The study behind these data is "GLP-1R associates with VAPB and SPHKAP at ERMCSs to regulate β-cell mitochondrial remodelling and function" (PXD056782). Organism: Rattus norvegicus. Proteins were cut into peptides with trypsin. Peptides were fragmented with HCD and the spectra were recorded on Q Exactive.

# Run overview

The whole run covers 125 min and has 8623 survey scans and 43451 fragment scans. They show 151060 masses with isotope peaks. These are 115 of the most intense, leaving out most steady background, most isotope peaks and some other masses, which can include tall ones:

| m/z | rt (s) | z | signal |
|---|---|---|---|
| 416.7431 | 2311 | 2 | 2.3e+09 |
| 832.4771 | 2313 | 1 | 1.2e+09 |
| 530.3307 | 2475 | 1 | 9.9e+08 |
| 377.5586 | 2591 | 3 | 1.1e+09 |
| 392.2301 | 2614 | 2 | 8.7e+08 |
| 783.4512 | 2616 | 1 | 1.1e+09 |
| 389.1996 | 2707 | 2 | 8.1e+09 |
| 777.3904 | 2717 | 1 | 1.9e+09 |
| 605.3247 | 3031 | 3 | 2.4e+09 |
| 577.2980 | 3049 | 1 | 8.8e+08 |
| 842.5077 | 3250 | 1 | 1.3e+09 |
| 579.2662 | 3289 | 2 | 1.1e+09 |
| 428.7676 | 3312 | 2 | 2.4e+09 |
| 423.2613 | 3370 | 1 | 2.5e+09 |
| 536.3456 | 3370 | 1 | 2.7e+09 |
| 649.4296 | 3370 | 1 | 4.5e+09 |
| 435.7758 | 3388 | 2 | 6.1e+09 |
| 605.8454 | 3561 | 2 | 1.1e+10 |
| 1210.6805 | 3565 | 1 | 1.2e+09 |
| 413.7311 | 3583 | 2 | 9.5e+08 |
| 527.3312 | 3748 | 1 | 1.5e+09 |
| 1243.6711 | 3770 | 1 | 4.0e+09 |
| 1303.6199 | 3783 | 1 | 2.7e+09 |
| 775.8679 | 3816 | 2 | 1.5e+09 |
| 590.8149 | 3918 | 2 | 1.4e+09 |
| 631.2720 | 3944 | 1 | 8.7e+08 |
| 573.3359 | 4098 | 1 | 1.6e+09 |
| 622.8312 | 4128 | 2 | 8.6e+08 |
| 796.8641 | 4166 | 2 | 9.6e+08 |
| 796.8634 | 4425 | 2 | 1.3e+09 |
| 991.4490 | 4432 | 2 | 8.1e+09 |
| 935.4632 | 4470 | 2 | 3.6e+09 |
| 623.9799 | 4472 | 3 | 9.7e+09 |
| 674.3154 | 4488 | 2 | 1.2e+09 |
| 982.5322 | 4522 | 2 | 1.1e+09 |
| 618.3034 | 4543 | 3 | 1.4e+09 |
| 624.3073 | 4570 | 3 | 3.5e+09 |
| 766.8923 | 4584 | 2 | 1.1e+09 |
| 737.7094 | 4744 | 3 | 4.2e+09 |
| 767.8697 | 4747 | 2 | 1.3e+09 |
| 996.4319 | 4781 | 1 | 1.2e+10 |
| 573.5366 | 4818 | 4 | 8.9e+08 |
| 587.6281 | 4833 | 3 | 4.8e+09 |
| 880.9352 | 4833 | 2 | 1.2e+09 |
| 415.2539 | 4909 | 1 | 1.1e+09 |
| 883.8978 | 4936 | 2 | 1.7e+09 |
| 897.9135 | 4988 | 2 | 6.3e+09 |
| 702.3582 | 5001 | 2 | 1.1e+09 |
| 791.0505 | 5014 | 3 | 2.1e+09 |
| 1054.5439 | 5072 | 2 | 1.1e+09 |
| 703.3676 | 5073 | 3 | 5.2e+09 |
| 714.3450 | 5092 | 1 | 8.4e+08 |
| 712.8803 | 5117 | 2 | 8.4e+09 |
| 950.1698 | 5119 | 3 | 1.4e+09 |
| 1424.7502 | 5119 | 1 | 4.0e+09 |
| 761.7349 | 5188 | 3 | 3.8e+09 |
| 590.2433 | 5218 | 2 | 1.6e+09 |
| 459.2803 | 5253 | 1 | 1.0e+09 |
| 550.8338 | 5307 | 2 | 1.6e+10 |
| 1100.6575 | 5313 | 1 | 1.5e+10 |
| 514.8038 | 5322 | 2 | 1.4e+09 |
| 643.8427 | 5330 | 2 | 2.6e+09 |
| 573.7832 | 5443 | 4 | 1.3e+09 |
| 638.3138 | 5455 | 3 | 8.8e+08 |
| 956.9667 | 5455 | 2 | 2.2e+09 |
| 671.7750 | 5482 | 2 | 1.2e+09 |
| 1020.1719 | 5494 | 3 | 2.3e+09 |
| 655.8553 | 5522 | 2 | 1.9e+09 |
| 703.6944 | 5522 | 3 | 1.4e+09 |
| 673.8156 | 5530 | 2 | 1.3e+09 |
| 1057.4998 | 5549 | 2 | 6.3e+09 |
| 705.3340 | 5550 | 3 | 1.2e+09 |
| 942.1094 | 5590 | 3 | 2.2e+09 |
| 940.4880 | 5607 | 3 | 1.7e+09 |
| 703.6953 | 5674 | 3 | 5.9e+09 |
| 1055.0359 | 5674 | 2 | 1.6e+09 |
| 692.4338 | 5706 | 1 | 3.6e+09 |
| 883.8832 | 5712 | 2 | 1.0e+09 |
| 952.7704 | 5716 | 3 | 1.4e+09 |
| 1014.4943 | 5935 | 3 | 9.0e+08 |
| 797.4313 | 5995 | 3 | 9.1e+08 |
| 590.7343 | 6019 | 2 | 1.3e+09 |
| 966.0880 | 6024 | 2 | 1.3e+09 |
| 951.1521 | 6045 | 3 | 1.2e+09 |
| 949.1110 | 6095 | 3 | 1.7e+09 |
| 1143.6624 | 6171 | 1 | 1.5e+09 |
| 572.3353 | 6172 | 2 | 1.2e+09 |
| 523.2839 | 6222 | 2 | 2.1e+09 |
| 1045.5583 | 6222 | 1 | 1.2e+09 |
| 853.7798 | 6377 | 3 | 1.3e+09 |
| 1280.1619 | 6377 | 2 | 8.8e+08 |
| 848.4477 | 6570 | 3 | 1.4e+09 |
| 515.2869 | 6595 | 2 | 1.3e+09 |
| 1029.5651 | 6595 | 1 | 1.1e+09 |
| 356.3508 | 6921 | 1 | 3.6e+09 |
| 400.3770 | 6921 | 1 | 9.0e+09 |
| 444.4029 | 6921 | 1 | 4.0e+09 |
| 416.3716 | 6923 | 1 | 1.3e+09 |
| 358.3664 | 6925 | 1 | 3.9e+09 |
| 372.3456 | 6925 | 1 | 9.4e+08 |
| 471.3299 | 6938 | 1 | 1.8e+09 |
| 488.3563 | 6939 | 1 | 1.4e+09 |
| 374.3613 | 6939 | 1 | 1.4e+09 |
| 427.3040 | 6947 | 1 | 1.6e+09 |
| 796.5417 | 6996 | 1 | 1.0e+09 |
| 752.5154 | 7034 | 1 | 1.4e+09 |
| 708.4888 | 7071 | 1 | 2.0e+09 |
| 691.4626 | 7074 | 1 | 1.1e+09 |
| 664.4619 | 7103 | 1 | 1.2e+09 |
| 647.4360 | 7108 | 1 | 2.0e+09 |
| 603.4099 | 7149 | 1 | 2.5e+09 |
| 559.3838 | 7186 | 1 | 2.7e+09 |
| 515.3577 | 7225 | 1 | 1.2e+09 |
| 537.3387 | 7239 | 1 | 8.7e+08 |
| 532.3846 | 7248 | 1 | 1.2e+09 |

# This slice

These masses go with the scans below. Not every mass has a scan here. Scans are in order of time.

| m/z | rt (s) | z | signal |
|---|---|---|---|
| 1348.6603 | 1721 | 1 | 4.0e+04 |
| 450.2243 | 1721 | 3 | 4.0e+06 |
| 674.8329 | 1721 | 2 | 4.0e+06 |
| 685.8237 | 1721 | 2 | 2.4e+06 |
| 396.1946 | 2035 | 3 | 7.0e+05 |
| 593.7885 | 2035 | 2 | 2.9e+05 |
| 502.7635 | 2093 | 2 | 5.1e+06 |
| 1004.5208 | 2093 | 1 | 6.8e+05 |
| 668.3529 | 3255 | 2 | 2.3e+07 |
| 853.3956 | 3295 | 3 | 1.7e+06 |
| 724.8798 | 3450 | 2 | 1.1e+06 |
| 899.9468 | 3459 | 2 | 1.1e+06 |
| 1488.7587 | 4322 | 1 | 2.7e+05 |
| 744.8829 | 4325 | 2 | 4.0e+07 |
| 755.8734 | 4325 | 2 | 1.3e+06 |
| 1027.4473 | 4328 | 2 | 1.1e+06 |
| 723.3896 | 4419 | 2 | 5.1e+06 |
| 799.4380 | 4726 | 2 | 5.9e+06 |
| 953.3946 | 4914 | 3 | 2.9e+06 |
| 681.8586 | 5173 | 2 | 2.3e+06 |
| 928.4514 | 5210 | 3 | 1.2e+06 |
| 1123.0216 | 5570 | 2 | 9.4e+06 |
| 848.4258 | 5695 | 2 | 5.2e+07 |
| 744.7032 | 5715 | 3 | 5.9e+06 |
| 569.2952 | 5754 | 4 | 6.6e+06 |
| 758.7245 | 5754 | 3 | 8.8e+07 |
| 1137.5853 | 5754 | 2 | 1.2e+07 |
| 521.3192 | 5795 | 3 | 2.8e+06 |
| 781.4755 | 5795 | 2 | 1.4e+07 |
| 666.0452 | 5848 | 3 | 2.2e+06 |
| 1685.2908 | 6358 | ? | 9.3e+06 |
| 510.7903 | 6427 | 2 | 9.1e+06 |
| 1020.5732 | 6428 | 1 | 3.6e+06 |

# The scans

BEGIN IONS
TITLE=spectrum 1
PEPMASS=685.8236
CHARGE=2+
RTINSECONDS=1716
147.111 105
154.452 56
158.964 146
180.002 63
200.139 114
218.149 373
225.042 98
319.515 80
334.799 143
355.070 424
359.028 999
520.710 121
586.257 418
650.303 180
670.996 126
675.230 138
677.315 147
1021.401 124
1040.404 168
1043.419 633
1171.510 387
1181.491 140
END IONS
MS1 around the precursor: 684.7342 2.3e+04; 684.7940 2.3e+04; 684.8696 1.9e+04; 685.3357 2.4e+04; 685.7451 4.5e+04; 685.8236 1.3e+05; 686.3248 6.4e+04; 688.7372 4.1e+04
Shortlist:
- AKKDDTDDEIAK + a sodium ion in place of a proton (+21.982 Da) (site open) (confidence 0.90)
Annotated peaks: 1043.419: y9; 586.257: y10^2+; 1171.510: y10; 218.149: y2; 650.303: y11^2+; 1040.404: b9; 677.315: parent-NH3^2+; 520.710: b9^2+; 200.139: b2; 147.111: y1

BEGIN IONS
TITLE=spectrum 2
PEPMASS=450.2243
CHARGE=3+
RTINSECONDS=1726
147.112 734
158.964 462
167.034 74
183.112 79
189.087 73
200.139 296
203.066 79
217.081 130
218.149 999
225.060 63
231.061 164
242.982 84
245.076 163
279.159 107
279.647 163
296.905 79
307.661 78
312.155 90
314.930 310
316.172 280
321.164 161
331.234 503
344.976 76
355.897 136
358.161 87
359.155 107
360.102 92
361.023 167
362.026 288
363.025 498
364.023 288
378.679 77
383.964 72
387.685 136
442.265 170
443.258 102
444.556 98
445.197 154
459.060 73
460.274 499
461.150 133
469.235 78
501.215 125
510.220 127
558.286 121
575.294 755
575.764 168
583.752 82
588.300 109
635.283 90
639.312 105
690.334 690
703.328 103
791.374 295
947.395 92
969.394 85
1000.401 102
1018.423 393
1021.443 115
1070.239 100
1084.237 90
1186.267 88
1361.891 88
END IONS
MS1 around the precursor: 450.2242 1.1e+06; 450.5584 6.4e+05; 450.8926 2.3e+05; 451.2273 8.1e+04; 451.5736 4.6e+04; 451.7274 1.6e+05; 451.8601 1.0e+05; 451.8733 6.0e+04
Relative to scan 1, this peptide measures about 21.98 Da lighter. Recurring here: scan 1's b2, y1 and y2. Shifted by that mass, divided by the ion's charge: that scan's b9 to 1018.423, y11^2+ to 639.312.
Shortlist:
- AKKDDTDDEIAK (confidence 0.99)
Annotated peaks: 218.149: y2; 575.294: y5; 147.112: y1; 690.334: y6; 331.234: y3; 460.274: y4; 1018.423: b9; 200.139: b2; 791.374: y7; 442.265: y4-H2O; 231.061: int(DD); 245.076: int(DE); 279.647: b5^2+; 321.164: b6-H2O^2+; 445.197: b8^2+; 387.685: b7^2+; 461.150: int(TDDE); 217.081: int(DT); 558.286: b5; 359.155: int(KDD); 639.312: y11^2+; 443.258: b4; 360.102: int(DDE); 358.161: int(DEI); 203.066: int(DD-CO); 183.112: b2-NH3; 378.679: b7-H2O^2+; 189.087: int(DT-CO)

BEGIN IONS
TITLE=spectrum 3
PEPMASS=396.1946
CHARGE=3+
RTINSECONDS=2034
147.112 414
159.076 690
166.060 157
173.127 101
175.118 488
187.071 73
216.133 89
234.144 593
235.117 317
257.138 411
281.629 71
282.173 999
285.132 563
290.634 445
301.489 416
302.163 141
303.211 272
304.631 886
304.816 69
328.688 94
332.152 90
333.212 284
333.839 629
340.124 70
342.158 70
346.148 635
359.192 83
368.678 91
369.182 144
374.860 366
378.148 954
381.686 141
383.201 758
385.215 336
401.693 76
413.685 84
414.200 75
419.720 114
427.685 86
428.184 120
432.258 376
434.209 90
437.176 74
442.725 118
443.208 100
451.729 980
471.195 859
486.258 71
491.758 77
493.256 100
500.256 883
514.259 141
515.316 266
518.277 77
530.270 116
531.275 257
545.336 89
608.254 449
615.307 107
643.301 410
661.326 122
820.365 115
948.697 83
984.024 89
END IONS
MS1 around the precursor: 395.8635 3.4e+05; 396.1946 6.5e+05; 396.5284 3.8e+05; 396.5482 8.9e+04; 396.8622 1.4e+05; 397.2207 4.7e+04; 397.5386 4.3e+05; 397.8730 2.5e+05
Shortlist:
- HFGEHM(+15.99)VVSK (confidence 0.99)
Annotated peaks: 378.148: b6^2+; 304.631: b5^2+; 471.195: b4; 234.144: y2; 285.132: b2; 608.254: b5; 147.112: y1; 257.138: a2; 374.860: parent-CH4SO^3+; 333.212: y3; 515.316: y5-CH4SO; 443.208: y8-NH3^2+; 216.133: y2-H2O; 427.685: b7^2+; 414.200: y7-H2O^2+; 342.158: b3

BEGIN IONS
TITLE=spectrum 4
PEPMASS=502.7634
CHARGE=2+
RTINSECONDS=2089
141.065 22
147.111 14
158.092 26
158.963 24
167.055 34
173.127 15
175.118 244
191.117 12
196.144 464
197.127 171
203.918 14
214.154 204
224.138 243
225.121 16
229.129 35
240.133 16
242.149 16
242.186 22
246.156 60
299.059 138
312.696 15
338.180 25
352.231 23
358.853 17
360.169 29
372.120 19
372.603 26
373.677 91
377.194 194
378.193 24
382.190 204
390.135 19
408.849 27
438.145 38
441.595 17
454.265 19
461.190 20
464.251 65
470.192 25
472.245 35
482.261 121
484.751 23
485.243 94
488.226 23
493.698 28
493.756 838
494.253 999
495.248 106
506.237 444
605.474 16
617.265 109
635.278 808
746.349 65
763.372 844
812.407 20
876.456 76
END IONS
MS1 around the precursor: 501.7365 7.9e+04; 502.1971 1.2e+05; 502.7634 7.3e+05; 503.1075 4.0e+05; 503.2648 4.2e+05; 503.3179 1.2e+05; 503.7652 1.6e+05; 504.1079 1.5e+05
Shortlist:
- QLKEEMAR (confidence 0.99)
Annotated peaks: 494.253: parent-NH3^2+; 763.372: y6; 493.756: parent-H2O^2+; 635.278: y5; 506.237: y4; 175.118: y1; 224.138: b2-H2O; 214.154: a2; 382.190: y6^2+; 377.194: y3; 482.261: b4-NH3; 617.265: y5-H2O; 373.677: y6-NH3^2+; 876.456: y7; 746.349: y6-NH3; 246.156: y2; 229.129: y2-NH3; 360.169: y3-NH3; 158.092: y1-NH3; 488.226: y4-H2O; 352.231: b3-H2O; 242.186: int(LK); 225.121: b2-NH3; 242.149: b2

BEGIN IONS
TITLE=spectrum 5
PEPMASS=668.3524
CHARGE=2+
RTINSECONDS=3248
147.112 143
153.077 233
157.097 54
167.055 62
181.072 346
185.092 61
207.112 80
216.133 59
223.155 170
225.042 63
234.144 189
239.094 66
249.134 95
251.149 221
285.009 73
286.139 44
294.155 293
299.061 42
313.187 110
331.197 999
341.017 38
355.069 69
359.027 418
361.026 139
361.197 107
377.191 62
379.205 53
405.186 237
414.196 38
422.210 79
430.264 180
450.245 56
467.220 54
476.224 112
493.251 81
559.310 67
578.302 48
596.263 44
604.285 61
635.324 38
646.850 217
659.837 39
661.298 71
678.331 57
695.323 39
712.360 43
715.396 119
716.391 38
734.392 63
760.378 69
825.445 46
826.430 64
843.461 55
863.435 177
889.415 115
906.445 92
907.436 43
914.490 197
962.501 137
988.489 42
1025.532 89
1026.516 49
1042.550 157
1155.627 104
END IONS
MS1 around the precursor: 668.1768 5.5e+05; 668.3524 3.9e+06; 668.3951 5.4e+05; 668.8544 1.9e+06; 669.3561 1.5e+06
Shortlist:
- (+43.01)-HLQAQGVEVPSK (confidence 0.90)
Annotated peaks: 331.197: y3; 181.072: b1; 294.155: b2; 405.186: b3-NH3; 153.077: a1; 914.490: y9; 234.144: y2; 430.264: y4; 1042.550: y10; 147.112: y1; 715.396: y7; 889.415: b8-NH3; 476.224: b4-NH3; 313.187: y3-H2O; 1155.627: y11; 906.445: b8; 1025.532: y10-NH3; 493.251: b4; 422.210: b3; 661.298: b6-NH3; 760.378: b7-NH3; 559.310: y5; 826.430: y8-NH3; 185.092: int(PS); 604.285: b5-NH3; 216.133: y2-H2O; 678.331: b6; 843.461: y8; 157.097: int(GV); 825.445: y8-H2O; 286.139: int(GVE); 988.489: b9-NH3; 659.837: parent-NH3^2+; 414.196: int(QGVE)

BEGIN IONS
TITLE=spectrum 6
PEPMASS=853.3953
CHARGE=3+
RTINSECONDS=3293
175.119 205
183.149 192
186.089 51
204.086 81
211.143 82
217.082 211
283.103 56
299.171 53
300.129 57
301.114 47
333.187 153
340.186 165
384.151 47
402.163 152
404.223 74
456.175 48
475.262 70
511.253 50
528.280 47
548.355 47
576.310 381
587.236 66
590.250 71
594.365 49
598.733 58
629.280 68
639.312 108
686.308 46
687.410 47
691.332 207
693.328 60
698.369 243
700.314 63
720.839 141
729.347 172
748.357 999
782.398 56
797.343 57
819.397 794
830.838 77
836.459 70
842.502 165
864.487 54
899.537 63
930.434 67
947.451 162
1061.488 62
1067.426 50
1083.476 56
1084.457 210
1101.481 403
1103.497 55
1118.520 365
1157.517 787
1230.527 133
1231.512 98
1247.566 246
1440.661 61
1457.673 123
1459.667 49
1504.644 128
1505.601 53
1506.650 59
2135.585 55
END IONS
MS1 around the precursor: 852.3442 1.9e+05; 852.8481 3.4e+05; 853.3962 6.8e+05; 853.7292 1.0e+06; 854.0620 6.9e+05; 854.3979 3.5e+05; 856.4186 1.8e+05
Shortlist:
- SEGQLNGETNAPIEGNQAGDTAASAR (confidence 0.99)
Annotated peaks: 748.357: y8; 819.397: y9; 1101.481: b11; 576.310: y6; 1118.520: y12; 1247.566: y13; 217.082: b2; 1084.457: b11-NH3; 691.332: y7; 175.119: y1; 183.149: int(PI-CO); 729.347: y15^2+; 340.186: int(PIE); 947.451: y10; 333.187: y3; 402.163: b4; 720.839: y15-NH3^2+; 1230.527: y13-NH3; 1457.673: y15; 639.312: int(PIEGNQ); 211.143: int(PI); 404.223: y4; 475.262: y5; 629.280: b6; 930.434: y10-NH3; 1061.488: y11; 1440.661: b14; 300.129: int(GNQ); 797.343: b8-H2O; 1083.476: b11-H2O; 283.103: int(NGE-H2O); 299.171: int(GQL); 186.089: int(GQ); 511.253: int(PIEGN); 301.114: int(NGE); 384.151: b4-H2O; 686.308: b7

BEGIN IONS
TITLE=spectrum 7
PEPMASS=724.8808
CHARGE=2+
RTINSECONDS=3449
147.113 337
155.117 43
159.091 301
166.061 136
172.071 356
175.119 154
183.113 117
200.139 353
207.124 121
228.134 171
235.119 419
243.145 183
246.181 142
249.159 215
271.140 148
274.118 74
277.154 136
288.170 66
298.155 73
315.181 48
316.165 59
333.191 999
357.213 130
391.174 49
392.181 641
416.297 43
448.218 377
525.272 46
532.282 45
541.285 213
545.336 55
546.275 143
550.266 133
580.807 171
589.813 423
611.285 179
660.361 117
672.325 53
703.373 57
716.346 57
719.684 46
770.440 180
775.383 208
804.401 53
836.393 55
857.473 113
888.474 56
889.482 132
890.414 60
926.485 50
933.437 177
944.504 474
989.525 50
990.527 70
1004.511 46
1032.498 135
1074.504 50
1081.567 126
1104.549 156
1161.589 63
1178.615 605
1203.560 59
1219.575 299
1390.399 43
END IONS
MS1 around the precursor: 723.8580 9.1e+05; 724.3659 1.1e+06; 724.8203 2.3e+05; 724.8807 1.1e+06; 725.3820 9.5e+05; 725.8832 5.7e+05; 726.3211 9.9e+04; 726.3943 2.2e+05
Shortlist:
- (+43.01)-GAVPHSSPNLAEVK (confidence 0.85)
Annotated peaks: 1178.615: y11; 944.504: y9; 589.813: y11^2+; 172.071: b2; 147.113: y1; 541.285: y10^2+; 243.145: a3; 770.440: y7; 580.807: y11-H2O^2+; 271.140: b3; 246.181: y2; 357.213: y3-H2O; 1081.567: y10; 857.473: y8; 1161.589: y11-NH3; 890.414: b9; 926.485: y9-H2O; 532.282: y10-H2O^2+

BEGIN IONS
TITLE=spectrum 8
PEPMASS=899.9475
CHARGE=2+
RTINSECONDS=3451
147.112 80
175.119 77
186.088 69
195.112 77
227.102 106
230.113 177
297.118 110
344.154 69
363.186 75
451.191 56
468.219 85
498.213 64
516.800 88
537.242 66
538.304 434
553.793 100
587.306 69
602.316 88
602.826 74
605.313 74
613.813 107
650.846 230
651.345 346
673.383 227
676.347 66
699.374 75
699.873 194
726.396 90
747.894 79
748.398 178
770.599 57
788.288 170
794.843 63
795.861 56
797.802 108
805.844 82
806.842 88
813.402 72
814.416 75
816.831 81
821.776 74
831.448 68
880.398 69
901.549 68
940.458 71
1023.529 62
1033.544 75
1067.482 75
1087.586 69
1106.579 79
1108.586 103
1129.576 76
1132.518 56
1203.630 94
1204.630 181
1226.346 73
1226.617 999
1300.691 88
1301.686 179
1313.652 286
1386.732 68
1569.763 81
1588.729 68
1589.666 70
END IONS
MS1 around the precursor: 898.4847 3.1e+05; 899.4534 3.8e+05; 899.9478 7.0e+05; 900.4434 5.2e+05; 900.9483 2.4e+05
Shortlist:
- TQGGAASPPEVQAEELSK (confidence 0.90)
Annotated peaks: 1226.617: y11; 1313.652: y12; 230.113: b2; 613.813: y11^2+; 468.219: b6-H2O; 1569.763: y16; 147.112: y1; 1129.576: y10; 605.313: y5; 344.154: b4; 587.306: y5-H2O; 186.088: int(GGA); 676.347: y6

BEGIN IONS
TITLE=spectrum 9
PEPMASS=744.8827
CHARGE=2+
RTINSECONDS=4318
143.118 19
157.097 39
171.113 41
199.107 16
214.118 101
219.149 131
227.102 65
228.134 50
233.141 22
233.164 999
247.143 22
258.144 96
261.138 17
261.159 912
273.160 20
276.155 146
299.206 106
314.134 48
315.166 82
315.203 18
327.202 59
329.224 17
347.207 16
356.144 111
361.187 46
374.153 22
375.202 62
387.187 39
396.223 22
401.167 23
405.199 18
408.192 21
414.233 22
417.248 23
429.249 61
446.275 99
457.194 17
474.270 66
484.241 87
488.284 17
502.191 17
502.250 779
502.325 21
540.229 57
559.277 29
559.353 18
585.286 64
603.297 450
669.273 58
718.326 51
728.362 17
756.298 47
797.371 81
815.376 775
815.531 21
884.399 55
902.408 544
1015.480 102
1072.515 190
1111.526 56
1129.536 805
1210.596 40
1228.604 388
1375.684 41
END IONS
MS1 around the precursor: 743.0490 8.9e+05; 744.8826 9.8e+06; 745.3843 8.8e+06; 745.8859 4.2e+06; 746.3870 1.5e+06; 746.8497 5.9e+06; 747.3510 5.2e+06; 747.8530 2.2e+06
Shortlist:
- IFVGGLSPDTPEEK (confidence 0.99)
Annotated peaks: 233.164: a2; 261.159: b2; 1129.536: y11; 502.250: y4; 815.376: y7; 902.408: y8; 603.297: y5; 1228.604: y12; 1072.515: y10; 276.155: y2; 219.149: int(FV-CO); 356.144: int(PEE); 214.118: int(VGG); 446.275: a5; 258.144: y2-H2O; 484.241: y4-H2O; 315.166: int(GGLS); 797.371: y7-H2O; 474.270: b5; 227.102: int(PE); 585.286: y5-H2O; 327.202: int(VGGL); 669.273: int(PDTPEE); 540.229: int(PDTPE); 1111.526: y11-H2O; 884.399: y8-H2O; 718.326: y6; 228.134: int(GGL); 314.134: int(PDT); 361.187: int(FVGG); 171.113: int(GL); 1210.596: y12-H2O; 157.097: int(VG); 387.187: y3-H2O; 401.167: int(SPDT); 417.248: b4; 247.143: int(FV); 408.192: y7^2+; 143.118: int(GL-CO); 405.199: y3; 457.194: int(TPEE); 199.107: int(TP)

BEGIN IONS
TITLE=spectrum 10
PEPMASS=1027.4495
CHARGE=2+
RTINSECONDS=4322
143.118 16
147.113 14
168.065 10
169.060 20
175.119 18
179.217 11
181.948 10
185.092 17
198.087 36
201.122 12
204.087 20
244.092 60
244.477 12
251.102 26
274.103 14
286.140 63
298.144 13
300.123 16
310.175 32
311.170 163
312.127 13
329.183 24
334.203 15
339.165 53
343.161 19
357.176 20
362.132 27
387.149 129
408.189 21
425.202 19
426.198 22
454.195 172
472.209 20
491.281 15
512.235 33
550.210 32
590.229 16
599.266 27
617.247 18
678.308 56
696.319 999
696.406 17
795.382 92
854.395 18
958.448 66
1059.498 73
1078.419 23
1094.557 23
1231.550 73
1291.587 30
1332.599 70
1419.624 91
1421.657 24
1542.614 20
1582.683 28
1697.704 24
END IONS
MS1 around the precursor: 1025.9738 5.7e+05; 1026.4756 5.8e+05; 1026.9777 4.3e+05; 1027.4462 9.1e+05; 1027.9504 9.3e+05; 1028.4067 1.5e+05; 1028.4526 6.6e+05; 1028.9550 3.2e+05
Shortlist:
- EGGIDYSTGDTYVPSSDYK (confidence 0.99)
Annotated peaks: 696.319: y6; 454.195: b5-H2O; 387.149: int(PSSD); 795.382: y7; 1419.624: y13; 1059.498: y9; 1231.550: y11; 1332.599: y12; 958.448: y8; 286.140: int(GID); 244.092: b3; 678.308: y6-H2O; 339.165: b4-H2O; 512.235: y4; 550.210: int(PSSDY); 310.175: y2; 1582.683: y14; 599.266: y5; 251.102: int(YS); 329.183: a4; 1697.704: y15; 1078.419: b11-H2O; 472.209: b5; 169.060: b2-H2O; 357.176: b4; 425.202: y3; 343.161: int(GGID); 185.092: int(PS); 274.103: int(TGD); 147.113: y1

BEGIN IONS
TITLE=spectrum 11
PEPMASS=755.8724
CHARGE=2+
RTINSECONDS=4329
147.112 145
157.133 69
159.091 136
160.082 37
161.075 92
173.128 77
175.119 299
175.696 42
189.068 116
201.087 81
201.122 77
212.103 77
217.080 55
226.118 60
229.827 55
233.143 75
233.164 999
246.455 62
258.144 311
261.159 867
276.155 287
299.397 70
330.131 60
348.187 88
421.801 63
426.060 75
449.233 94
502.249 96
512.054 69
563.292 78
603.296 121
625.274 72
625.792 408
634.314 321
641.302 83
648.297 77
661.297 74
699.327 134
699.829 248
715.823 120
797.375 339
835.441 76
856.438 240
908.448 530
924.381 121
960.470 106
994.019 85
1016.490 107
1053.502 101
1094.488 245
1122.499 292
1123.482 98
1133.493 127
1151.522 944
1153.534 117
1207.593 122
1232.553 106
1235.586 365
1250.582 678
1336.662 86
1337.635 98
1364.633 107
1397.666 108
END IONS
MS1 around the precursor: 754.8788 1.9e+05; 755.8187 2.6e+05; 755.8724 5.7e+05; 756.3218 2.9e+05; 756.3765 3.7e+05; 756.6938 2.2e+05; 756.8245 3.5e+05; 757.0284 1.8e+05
Against scan 9, the neutral mass is about 21.98 Da heavier. Shared peaks include that scan's b2, y2, y4 and y5. Moved by the same mass: that scan's y8 to 924.381, y10 to 1094.488, y11 to 1151.522, y12 to 1250.582.
Shortlist:
- IFVGGLSPDTPEEK, carrying a sodium ion in place of a proton (+21.982 Da) at an undetermined site (confidence 0.90)
Annotated peaks: 233.164: a2; 1151.522: y11; 261.159: b2; 1250.582: y12; 908.448: b9; 625.792: y12^2+; 1235.586: b12; 258.144: y2-H2O; 276.155: y2; 1094.488: y10; 147.112: y1; 699.327: y13^2+; 1133.493: y11-H2O; 1207.593: a12; 924.381: y8; 603.296: y5; 1397.666: y13; 1364.633: b13; 1232.553: y12-H2O; 502.249: y4; 173.128: int(LS-CO); 201.122: int(LS)

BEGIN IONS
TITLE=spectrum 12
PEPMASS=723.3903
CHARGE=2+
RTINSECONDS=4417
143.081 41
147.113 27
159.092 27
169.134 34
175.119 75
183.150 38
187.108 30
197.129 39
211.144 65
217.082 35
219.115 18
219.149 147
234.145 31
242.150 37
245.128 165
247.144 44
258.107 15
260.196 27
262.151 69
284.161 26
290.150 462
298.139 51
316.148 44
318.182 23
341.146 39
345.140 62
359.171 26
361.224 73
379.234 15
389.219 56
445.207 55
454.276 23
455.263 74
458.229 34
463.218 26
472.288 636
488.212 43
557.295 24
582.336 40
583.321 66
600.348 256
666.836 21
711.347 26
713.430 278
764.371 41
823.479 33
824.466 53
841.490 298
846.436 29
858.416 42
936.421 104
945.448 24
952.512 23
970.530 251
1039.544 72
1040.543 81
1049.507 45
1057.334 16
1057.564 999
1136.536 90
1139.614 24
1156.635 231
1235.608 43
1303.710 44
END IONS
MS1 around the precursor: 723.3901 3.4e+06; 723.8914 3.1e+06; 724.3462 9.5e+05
Shortlist:
- AAFVSEQLQPLSR (confidence 0.99)
Annotated peaks: 1057.564: y9; 472.288: y4; 290.150: b3; 841.490: y7; 713.430: y6; 600.348: y5; 970.530: y8; 1156.635: y10; 219.149: int(FV-CO); 1040.543: y9-NH3; 175.119: y1; 455.263: y4-NH3; 361.224: a4; 262.151: y2; 583.321: y5-NH3; 211.144: int(PL); 345.140: int(SEQ); 389.219: b4; 824.466: y7-NH3; 298.139: int(VSE-H2O); 1303.710: y11; 247.144: int(FV); 316.148: int(VSE); 143.081: b2; 582.336: y5-H2O; 183.150: int(PL-CO); 242.150: int(QL); 217.082: int(SE); 823.479: y7-H2O; 187.108: int(VS); 846.436: b8; 463.218: int(FVSE); 1139.614: y10-NH3; 454.276: y4-H2O; 318.182: int(AFV); 219.115: int(AF); 258.107: int(EQ)

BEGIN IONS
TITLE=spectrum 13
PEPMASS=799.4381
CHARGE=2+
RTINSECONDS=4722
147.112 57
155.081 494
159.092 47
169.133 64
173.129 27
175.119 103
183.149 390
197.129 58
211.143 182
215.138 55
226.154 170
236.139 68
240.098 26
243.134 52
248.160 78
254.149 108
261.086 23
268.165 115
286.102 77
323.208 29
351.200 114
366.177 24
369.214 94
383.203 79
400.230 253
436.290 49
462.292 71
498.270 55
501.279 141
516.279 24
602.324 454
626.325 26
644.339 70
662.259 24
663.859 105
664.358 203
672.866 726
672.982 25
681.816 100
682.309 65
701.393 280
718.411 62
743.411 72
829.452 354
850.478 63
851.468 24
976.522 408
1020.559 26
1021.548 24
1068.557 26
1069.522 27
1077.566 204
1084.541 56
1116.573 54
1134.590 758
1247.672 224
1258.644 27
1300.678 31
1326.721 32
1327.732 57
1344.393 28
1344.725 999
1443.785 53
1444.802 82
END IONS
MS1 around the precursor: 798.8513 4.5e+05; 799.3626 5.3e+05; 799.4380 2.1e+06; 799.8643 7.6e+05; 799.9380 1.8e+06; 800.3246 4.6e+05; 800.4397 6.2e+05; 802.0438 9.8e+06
Shortlist:
- GPVPLGTFQVTTPQR (confidence 0.99)
Annotated peaks: 1344.725: y12; 1134.590: y10; 672.866: y12^2+; 155.081: b2; 602.324: y5; 976.522: y8; 183.149: int(PL-CO); 829.452: y7; 701.393: y6; 400.230: y3; 1247.672: y11; 1077.566: y9; 664.358: y12-NH3^2+; 211.143: int(PL); 226.154: a3; 501.279: y4; 268.165: int(PLG); 351.200: b4; 254.149: b3; 663.859: y12-H2O^2+; 175.119: y1; 369.214: int(PLGT); 383.203: y3-NH3; 644.339: int(PLGTFQ); 236.139: b3-H2O; 169.133: int(PV-CO); 197.129: int(PV); 1116.573: y10-H2O; 1443.785: y13; 1326.721: y12-H2O; 323.208: a4; 516.279: int(PLGTF)

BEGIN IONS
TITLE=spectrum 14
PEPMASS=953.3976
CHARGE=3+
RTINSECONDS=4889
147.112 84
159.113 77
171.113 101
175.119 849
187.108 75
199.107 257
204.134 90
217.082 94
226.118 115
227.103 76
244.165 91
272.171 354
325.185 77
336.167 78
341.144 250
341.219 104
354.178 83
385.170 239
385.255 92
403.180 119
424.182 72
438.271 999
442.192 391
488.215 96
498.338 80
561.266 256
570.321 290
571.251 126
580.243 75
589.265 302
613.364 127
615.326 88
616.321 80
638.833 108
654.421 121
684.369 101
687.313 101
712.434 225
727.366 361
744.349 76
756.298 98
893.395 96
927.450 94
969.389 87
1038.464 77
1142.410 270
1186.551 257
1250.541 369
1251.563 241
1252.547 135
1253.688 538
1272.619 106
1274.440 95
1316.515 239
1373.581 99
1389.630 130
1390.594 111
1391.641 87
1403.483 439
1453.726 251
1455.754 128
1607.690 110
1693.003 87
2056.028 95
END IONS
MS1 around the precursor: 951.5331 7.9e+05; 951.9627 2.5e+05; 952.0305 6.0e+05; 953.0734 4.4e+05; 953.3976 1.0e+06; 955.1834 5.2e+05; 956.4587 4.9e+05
Shortlist:
- HSTSGTDEGDDGDEPGDGSNDVVDLLPR as its M+2 isotope (confidence 0.90)
Annotated peaks: 175.119: y1; 1403.483: b14; 727.366: y14^2+; 272.171: y2; 1453.726: y14; 712.434: y6; 613.364: y5; 571.251: b6; 1274.440: b13; 385.255: y3; 498.338: y4

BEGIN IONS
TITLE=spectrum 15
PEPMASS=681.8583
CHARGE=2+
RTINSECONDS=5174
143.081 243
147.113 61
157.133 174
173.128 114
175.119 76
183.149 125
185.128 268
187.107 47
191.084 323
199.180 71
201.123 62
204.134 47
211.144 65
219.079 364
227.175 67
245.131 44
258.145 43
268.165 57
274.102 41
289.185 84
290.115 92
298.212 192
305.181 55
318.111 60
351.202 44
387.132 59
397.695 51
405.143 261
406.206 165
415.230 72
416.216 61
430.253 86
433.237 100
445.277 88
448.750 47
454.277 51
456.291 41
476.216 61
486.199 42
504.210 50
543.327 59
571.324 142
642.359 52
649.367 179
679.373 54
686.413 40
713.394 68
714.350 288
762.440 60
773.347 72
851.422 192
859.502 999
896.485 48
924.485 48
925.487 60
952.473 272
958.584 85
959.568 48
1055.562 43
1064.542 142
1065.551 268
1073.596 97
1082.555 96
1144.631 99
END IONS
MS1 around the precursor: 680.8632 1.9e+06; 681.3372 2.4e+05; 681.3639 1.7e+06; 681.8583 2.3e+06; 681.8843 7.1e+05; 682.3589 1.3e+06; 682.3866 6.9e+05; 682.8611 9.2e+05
Shortlist:
- SMADVPLGFGVAAK (confidence 0.99)
Annotated peaks: 859.502: y9; 219.079: b2; 191.084: a2; 714.350: b7; 405.143: b4; 143.081: int(AA); 649.367: y7; 571.324: int(PLGFGV); 183.149: int(PL-CO); 1144.631: y12; 1073.596: y11; 290.115: b3; 445.277: y5; 430.253: y9^2+; 958.584: y10; 289.185: y3; 415.230: int(PLGF); 211.144: int(PL); 201.123: y2-NH3; 147.113: y1; 476.216: a5; 762.440: y8; 318.111: int(MAD); 387.132: b4-H2O; 268.165: int(PLG); 504.210: b5; 486.199: b5-H2O

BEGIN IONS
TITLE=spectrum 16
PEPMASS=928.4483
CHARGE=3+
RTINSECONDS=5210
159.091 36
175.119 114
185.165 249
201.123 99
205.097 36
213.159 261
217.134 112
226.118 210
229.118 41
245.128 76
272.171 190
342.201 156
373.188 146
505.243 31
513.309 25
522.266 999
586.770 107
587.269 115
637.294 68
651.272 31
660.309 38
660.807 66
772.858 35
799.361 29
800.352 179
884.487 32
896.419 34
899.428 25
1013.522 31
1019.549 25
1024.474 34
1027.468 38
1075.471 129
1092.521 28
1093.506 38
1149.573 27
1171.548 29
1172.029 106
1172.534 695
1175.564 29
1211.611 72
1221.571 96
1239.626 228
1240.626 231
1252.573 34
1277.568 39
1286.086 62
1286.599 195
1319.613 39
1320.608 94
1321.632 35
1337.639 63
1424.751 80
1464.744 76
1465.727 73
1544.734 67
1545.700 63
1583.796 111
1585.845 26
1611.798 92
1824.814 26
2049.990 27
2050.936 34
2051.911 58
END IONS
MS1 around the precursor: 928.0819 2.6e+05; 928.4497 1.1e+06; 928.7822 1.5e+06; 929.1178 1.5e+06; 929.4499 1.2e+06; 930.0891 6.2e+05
Shortlist:
- LVEVGTEREPEPQFPFQYDPSYR (confidence 0.99)
Annotated peaks: 522.266: y4; 1172.534: y9; 213.159: b2; 185.165: a2; 1240.626: b11 isotope; 1239.626: b11; 226.118: int(PQ); 800.352: y6; 342.201: b3; 373.188: int(PQF); 1075.471: y8; 587.269: y9^2+ isotope; 175.119: y1; 217.134: int(FP-CO); 1583.796: a14; 586.770: y9^2+; 1172.029: y19^2+; 201.123: int(VE-CO); 1221.571: y20^2+; 1611.798: b14; 245.128: int(FP); 1464.744: b13; 637.294: y5; 1544.734: y12; 1286.086: y21^2+; 229.118: int(VE); 1277.568: y21-NH3^2+; 1319.613: y10; 660.309: y10^2+; 772.858: y12^2+; 884.487: b8; 651.272: int(PFQYD); 505.243: y4-NH3; 1013.522: b9; 1171.548: b20-NH3^2+

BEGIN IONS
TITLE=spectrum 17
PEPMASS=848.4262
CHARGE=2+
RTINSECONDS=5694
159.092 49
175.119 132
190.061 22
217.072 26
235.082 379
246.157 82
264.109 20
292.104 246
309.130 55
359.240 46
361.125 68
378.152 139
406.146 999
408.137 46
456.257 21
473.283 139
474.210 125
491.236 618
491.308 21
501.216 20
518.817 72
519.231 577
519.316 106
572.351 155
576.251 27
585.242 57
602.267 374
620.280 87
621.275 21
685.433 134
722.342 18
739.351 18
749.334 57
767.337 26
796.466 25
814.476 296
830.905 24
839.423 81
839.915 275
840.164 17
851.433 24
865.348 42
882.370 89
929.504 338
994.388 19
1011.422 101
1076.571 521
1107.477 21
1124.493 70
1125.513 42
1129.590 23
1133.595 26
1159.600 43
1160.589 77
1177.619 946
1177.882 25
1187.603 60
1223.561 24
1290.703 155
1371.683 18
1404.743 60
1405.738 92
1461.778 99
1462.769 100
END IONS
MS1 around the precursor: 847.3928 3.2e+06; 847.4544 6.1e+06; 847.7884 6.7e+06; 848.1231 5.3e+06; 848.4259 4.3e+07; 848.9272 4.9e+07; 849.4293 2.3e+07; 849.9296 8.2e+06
Shortlist:
- HN(-17.03)GNITFDEIVNIAR (confidence 0.75)
Annotated peaks: 406.146: b4; 1177.619: y10; 491.236: a5; 519.231: b5; 1076.571: y9; 235.082: b2; 602.267: b6-H2O; 929.504: y8; 814.476: y7; 839.915: parent-NH3^2+; 292.104: b3; 572.351: y5; 1290.703: y11; 473.283: y4; 378.152: a4; 685.433: y6; 175.119: y1; 1011.422: b9; 1461.778: y13; 1405.738: y12 isotope; 882.370: b8; 620.280: b6; 246.157: y2; 839.423: parent-H2O^2+; 1160.589: y10-NH3; 1124.493: b10; 1404.743: y12; 749.334: b7-H2O; 359.240: y3; 1159.600: y10-H2O; 865.348: b8-NH3; 217.072: b2-H2O; 796.466: y7-H2O; 1223.561: b11; 1107.477: b10-NH3; 456.257: y4-NH3; 501.216: b5-H2O; 264.109: a3; 994.388: b9-NH3

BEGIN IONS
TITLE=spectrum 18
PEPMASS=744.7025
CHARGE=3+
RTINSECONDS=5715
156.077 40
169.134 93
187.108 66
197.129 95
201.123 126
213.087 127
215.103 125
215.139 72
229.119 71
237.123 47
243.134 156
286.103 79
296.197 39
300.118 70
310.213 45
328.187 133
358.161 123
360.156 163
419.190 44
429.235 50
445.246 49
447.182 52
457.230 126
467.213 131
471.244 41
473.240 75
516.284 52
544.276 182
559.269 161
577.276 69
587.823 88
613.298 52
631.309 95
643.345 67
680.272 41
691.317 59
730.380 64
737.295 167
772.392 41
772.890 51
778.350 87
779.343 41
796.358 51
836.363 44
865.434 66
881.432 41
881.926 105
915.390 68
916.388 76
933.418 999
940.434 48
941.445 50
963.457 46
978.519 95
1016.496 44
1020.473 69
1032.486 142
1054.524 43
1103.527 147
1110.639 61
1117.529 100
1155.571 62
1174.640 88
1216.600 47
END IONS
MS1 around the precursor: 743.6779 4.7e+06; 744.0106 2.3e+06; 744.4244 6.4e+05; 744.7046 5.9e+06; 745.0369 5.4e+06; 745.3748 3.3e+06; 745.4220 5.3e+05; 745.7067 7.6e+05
Shortlist:
- SVTFSPDLGPIPPEGLGDYNR as its M+1 isotope (confidence 0.55)
Annotated peaks: 559.269: y10^2+; 1117.529: y10; 1020.473: y9; 187.108: b2; 963.457: y18-H2O^2+

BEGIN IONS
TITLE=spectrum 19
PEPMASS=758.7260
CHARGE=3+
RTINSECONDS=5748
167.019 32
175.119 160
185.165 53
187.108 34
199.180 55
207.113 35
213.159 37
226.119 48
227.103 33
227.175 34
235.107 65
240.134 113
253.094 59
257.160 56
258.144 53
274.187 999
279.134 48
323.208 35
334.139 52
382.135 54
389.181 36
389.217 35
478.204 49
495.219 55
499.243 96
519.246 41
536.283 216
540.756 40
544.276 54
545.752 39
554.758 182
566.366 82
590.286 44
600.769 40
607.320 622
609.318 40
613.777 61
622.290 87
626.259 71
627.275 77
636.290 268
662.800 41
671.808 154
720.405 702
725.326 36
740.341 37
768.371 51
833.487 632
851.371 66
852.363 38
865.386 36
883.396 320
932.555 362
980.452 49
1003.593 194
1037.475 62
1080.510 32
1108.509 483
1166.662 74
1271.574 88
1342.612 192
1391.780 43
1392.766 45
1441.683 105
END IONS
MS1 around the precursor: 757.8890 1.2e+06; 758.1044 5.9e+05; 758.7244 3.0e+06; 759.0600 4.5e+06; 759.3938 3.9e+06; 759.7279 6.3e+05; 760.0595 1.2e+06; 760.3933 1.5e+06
Shortlist:
- ASVMLEHDPQYAVILAFDVR (confidence 0.99)
Annotated peaks: 274.187: y2; 720.405: y6; 833.487: y7; 607.320: y5; 1108.509: b10; 932.555: y8; 883.396: b8; 636.290: b11^2+; 536.283: y4; 1003.593: y9; 1342.612: b12; 554.758: b10^2+; 175.119: y1; 671.808: b12^2+; 240.134: b3-H2O; 1441.683: b13; 1271.574: b11; 1166.662: y10; 235.107: int(YA); 253.094: int(HD); 257.160: y2-NH3; 495.219: int(LEHD); 199.180: int(IL-CO); 382.135: int(EHD); 258.144: b3; 185.165: int(VI-CO); 334.139: int(AFD); 768.371: b7; 980.452: b9; 478.204: int(HDPQ); 226.119: int(PQ); 1391.780: y12; 662.800: b12-H2O^2+; 545.752: b10-H2O^2+; 213.159: int(VI); 865.386: b8-H2O; 389.181: b4; 389.217: y3; 207.113: int(YA-CO); 227.175: int(IL); 187.108: int(SV); 1080.510: a10

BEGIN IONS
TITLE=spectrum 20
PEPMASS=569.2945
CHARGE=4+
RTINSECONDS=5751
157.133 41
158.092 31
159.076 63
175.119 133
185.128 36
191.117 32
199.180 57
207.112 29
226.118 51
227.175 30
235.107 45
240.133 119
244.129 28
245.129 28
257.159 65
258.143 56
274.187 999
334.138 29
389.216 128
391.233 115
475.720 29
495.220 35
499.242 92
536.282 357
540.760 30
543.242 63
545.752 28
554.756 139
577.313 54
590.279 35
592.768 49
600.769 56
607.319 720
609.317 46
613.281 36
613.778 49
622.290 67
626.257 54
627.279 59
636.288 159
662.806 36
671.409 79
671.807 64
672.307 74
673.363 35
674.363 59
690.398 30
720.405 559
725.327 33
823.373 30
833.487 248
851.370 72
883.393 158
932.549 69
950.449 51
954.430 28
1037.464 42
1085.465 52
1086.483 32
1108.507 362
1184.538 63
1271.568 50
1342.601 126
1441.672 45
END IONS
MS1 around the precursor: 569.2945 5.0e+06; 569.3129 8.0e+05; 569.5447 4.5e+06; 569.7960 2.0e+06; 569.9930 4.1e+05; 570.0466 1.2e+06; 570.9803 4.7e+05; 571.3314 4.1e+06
Same neutral mass as scan 19, at another charge and at about the same time. The peaks in common include scan 19's y1, y2, y3, y4, y5, y6, y7 and y8.
Shortlist:
- ASVMLEHDPQYAVILAFDVR (confidence 0.99)
Annotated peaks: 274.187: y2; 607.319: y5; 720.405: y6; 1108.507: b10; 536.282: y4; 833.487: y7; 636.288: b11^2+; 883.393: b8; 554.756: b10^2+; 175.119: y1; 389.216: y3; 1342.601: b12; 240.133: b3-H2O; 672.307: b12^2+ isotope; 932.549: y8; 257.159: y2-NH3; 671.807: b12^2+; 159.076: b2; 627.279: b11-H2O^2+; 199.180: int(IL-CO); 258.143: b3; 226.118: int(PQ); 1271.568: b11; 235.107: int(YA); 1441.672: b13; 157.133: int(LA-CO); 185.128: int(LA); 662.806: b12-H2O^2+; 495.220: int(LEHD); 158.092: y1-NH3; 227.175: int(IL); 334.138: int(AFD); 207.112: int(YA-CO); 245.129: int(ML); 545.752: b10-H2O^2+

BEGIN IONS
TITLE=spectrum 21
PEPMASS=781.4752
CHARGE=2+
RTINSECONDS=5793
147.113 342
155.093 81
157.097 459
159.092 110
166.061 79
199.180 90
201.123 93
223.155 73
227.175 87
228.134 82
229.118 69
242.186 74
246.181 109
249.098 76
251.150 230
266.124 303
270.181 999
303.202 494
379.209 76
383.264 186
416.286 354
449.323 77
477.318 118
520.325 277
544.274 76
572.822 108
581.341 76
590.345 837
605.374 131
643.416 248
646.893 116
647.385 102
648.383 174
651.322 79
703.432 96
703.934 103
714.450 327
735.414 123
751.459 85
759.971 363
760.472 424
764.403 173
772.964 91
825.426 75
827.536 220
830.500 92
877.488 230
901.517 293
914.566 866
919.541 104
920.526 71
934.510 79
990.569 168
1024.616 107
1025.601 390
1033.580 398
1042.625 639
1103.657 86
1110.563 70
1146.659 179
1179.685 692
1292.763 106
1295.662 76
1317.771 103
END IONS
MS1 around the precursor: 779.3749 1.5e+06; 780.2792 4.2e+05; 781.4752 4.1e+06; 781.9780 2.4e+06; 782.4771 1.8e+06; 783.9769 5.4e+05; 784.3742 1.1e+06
Shortlist:
- (+43.01)-LLIHQSLAGGIIGVK (confidence 0.85)
Annotated peaks: 270.181: b2; 914.566: y10; 590.345: y12^2+; 1179.685: y12; 1042.625: y11; 303.202: y3; 157.097: b1; 1033.580: b10; 1025.601: y11-NH3; 416.286: y4; 147.113: y1; 714.450: y8; 266.124: int(HQ); 901.517: b8-H2O; 520.325: b4; 643.416: y7; 251.150: int(IH); 827.536: y9; 383.264: b3; 1146.659: b11; 648.383: b5; 735.414: b6; 646.893: y13^2+; 246.181: y2; 1024.616: y11-H2O; 1292.763: y13; 919.541: b8; 703.934: y14^2+ isotope; 703.432: y14^2+; 201.123: int(SL); 772.964: parent-NH3^2+; 199.180: int(LI-CO); 227.175: int(LI); 228.134: int(GGI); 379.209: int(IHQ); 581.341: y12-H2O^2+; 242.186: a2; 223.155: int(IH-CO)

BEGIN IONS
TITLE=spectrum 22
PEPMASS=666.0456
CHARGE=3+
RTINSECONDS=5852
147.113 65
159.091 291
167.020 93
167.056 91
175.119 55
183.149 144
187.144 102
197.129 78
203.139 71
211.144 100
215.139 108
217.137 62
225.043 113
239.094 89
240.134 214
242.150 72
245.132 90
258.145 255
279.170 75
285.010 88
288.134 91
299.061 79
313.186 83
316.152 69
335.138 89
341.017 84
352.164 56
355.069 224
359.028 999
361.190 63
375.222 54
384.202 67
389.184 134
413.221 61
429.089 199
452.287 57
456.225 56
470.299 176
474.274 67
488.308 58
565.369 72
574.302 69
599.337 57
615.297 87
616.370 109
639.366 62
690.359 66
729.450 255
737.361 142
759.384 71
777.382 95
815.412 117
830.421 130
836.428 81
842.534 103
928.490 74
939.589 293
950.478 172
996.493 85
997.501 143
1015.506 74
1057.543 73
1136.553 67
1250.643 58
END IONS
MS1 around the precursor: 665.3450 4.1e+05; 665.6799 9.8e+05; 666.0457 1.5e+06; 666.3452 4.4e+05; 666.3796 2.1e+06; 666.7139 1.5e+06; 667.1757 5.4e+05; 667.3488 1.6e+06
Shortlist:
- LTEVKDELEPLIQLVEK (confidence 0.99)
Annotated peaks: 939.589: y8; 729.450: y6; 258.145: y2-H2O; 470.299: y8^2+; 815.412: b7; 616.370: y5; 215.139: b2; 842.534: y7; 187.144: a2; 197.129: b2-H2O; 928.490: b8; 1057.543: b9; 565.369: int(PLIQL); 147.113: y1; 1250.643: b11-NH3; 488.308: y4; 599.337: y5-NH3; 452.287: int(PLIQ); 375.222: y3

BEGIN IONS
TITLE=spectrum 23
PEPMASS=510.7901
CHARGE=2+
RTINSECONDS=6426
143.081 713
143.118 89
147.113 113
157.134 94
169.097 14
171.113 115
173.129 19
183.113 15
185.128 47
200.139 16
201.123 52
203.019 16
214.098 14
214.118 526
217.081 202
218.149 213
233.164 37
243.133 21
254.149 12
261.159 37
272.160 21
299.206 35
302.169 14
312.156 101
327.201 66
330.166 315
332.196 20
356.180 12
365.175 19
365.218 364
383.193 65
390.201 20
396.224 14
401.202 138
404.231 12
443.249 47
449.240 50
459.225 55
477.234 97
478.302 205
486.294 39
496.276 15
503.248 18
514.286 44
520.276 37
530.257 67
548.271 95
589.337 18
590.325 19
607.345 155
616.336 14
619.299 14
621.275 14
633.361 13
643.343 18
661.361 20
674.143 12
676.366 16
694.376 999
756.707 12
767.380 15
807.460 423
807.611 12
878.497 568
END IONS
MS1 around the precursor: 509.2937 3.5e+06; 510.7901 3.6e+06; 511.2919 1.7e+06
Shortlist:
- (+43.01)-VAISELFAK (confidence 0.85)
Annotated peaks: 694.376: y6; 143.081: b1; 878.497: y8; 214.118: b2; 807.460: y7; 365.218: y3; 330.166: int(ISE); 218.149: y2; 478.302: y4; 217.081: int(SE); 607.345: y5; 401.202: int(AISE); 147.113: y1; 312.156: int(ISE-H2O); 477.234: int(SELF); 157.134: int(AI-CO); 327.201: b3; 201.123: y2-NH3; 185.128: int(AI); 443.249: int(ISEL); 261.159: int(LF); 233.164: int(LF-CO); 299.206: a3; 272.160: int(AIS); 243.133: int(EL); 332.196: int(LFA); 390.201: int(ELF); 589.337: y5-H2O; 676.366: y6-H2O; 200.139: y2-H2O; 396.224: b4-H2O; 404.231: y7^2+; 254.149: int(AIS-H2O)

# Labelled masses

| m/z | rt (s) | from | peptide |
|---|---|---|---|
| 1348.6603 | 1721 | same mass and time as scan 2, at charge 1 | AKKDDTDDEIAK |
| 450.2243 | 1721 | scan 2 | AKKDDTDDEIAK |
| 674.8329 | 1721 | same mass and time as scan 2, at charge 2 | AKKDDTDDEIAK |
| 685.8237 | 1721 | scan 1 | AKKDDTDDEIAK plus a sodium ion in place of a proton (+21.982 Da), site not determined |
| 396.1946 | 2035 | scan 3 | HFGEHM(+15.99)VVSK |
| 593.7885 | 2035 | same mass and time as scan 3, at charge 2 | HFGEHM(+15.99)VVSK |
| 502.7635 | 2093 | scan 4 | QLKEEMAR |
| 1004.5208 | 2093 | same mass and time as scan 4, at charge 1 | QLKEEMAR |
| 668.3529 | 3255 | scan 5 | (+43.01)-HLQAQGVEVPSK |
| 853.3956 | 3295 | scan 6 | SEGQLNGETNAPIEGNQAGDTAASAR |
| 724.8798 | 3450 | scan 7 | (+43.01)-GAVPHSSPNLAEVK |
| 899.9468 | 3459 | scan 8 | TQGGAASPPEVQAEELSK |
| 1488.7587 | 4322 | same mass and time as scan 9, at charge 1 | IFVGGLSPDTPEEK |
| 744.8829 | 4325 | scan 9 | IFVGGLSPDTPEEK |
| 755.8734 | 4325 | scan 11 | IFVGGLSPDTPEEK + a sodium ion in place of a proton (+21.982 Da) (site open) |
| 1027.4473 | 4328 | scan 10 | EGGIDYSTGDTYVPSSDYK |
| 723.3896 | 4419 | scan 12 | AAFVSEQLQPLSR |
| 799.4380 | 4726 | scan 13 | GPVPLGTFQVTTPQR |
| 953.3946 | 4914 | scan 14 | HSTSGTDEGDDGDEPGDGSNDVVDLLPR as its M+2 isotope |
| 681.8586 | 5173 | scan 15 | SMADVPLGFGVAAK |
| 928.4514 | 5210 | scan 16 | LVEVGTEREPEPQFPFQYDPSYR |
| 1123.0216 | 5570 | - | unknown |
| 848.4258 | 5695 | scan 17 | HN(-17.03)GNITFDEIVNIAR (uncertain) |
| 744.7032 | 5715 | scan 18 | SVTFSPDLGPIPPEGLGDYNR as its M+1 isotope (uncertain) |
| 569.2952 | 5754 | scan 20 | ASVMLEHDPQYAVILAFDVR |
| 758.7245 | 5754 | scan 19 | ASVMLEHDPQYAVILAFDVR |
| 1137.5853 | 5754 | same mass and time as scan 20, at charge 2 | ASVMLEHDPQYAVILAFDVR |
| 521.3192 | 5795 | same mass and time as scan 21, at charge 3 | (+43.01)-LLIHQSLAGGIIGVK |
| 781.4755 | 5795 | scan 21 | (+43.01)-LLIHQSLAGGIIGVK |
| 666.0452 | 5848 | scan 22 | LTEVKDELEPLIQLVEK |
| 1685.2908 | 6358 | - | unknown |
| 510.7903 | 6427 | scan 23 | (+43.01)-VAISELFAK |
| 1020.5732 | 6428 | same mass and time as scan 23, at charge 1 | (+43.01)-VAISELFAK |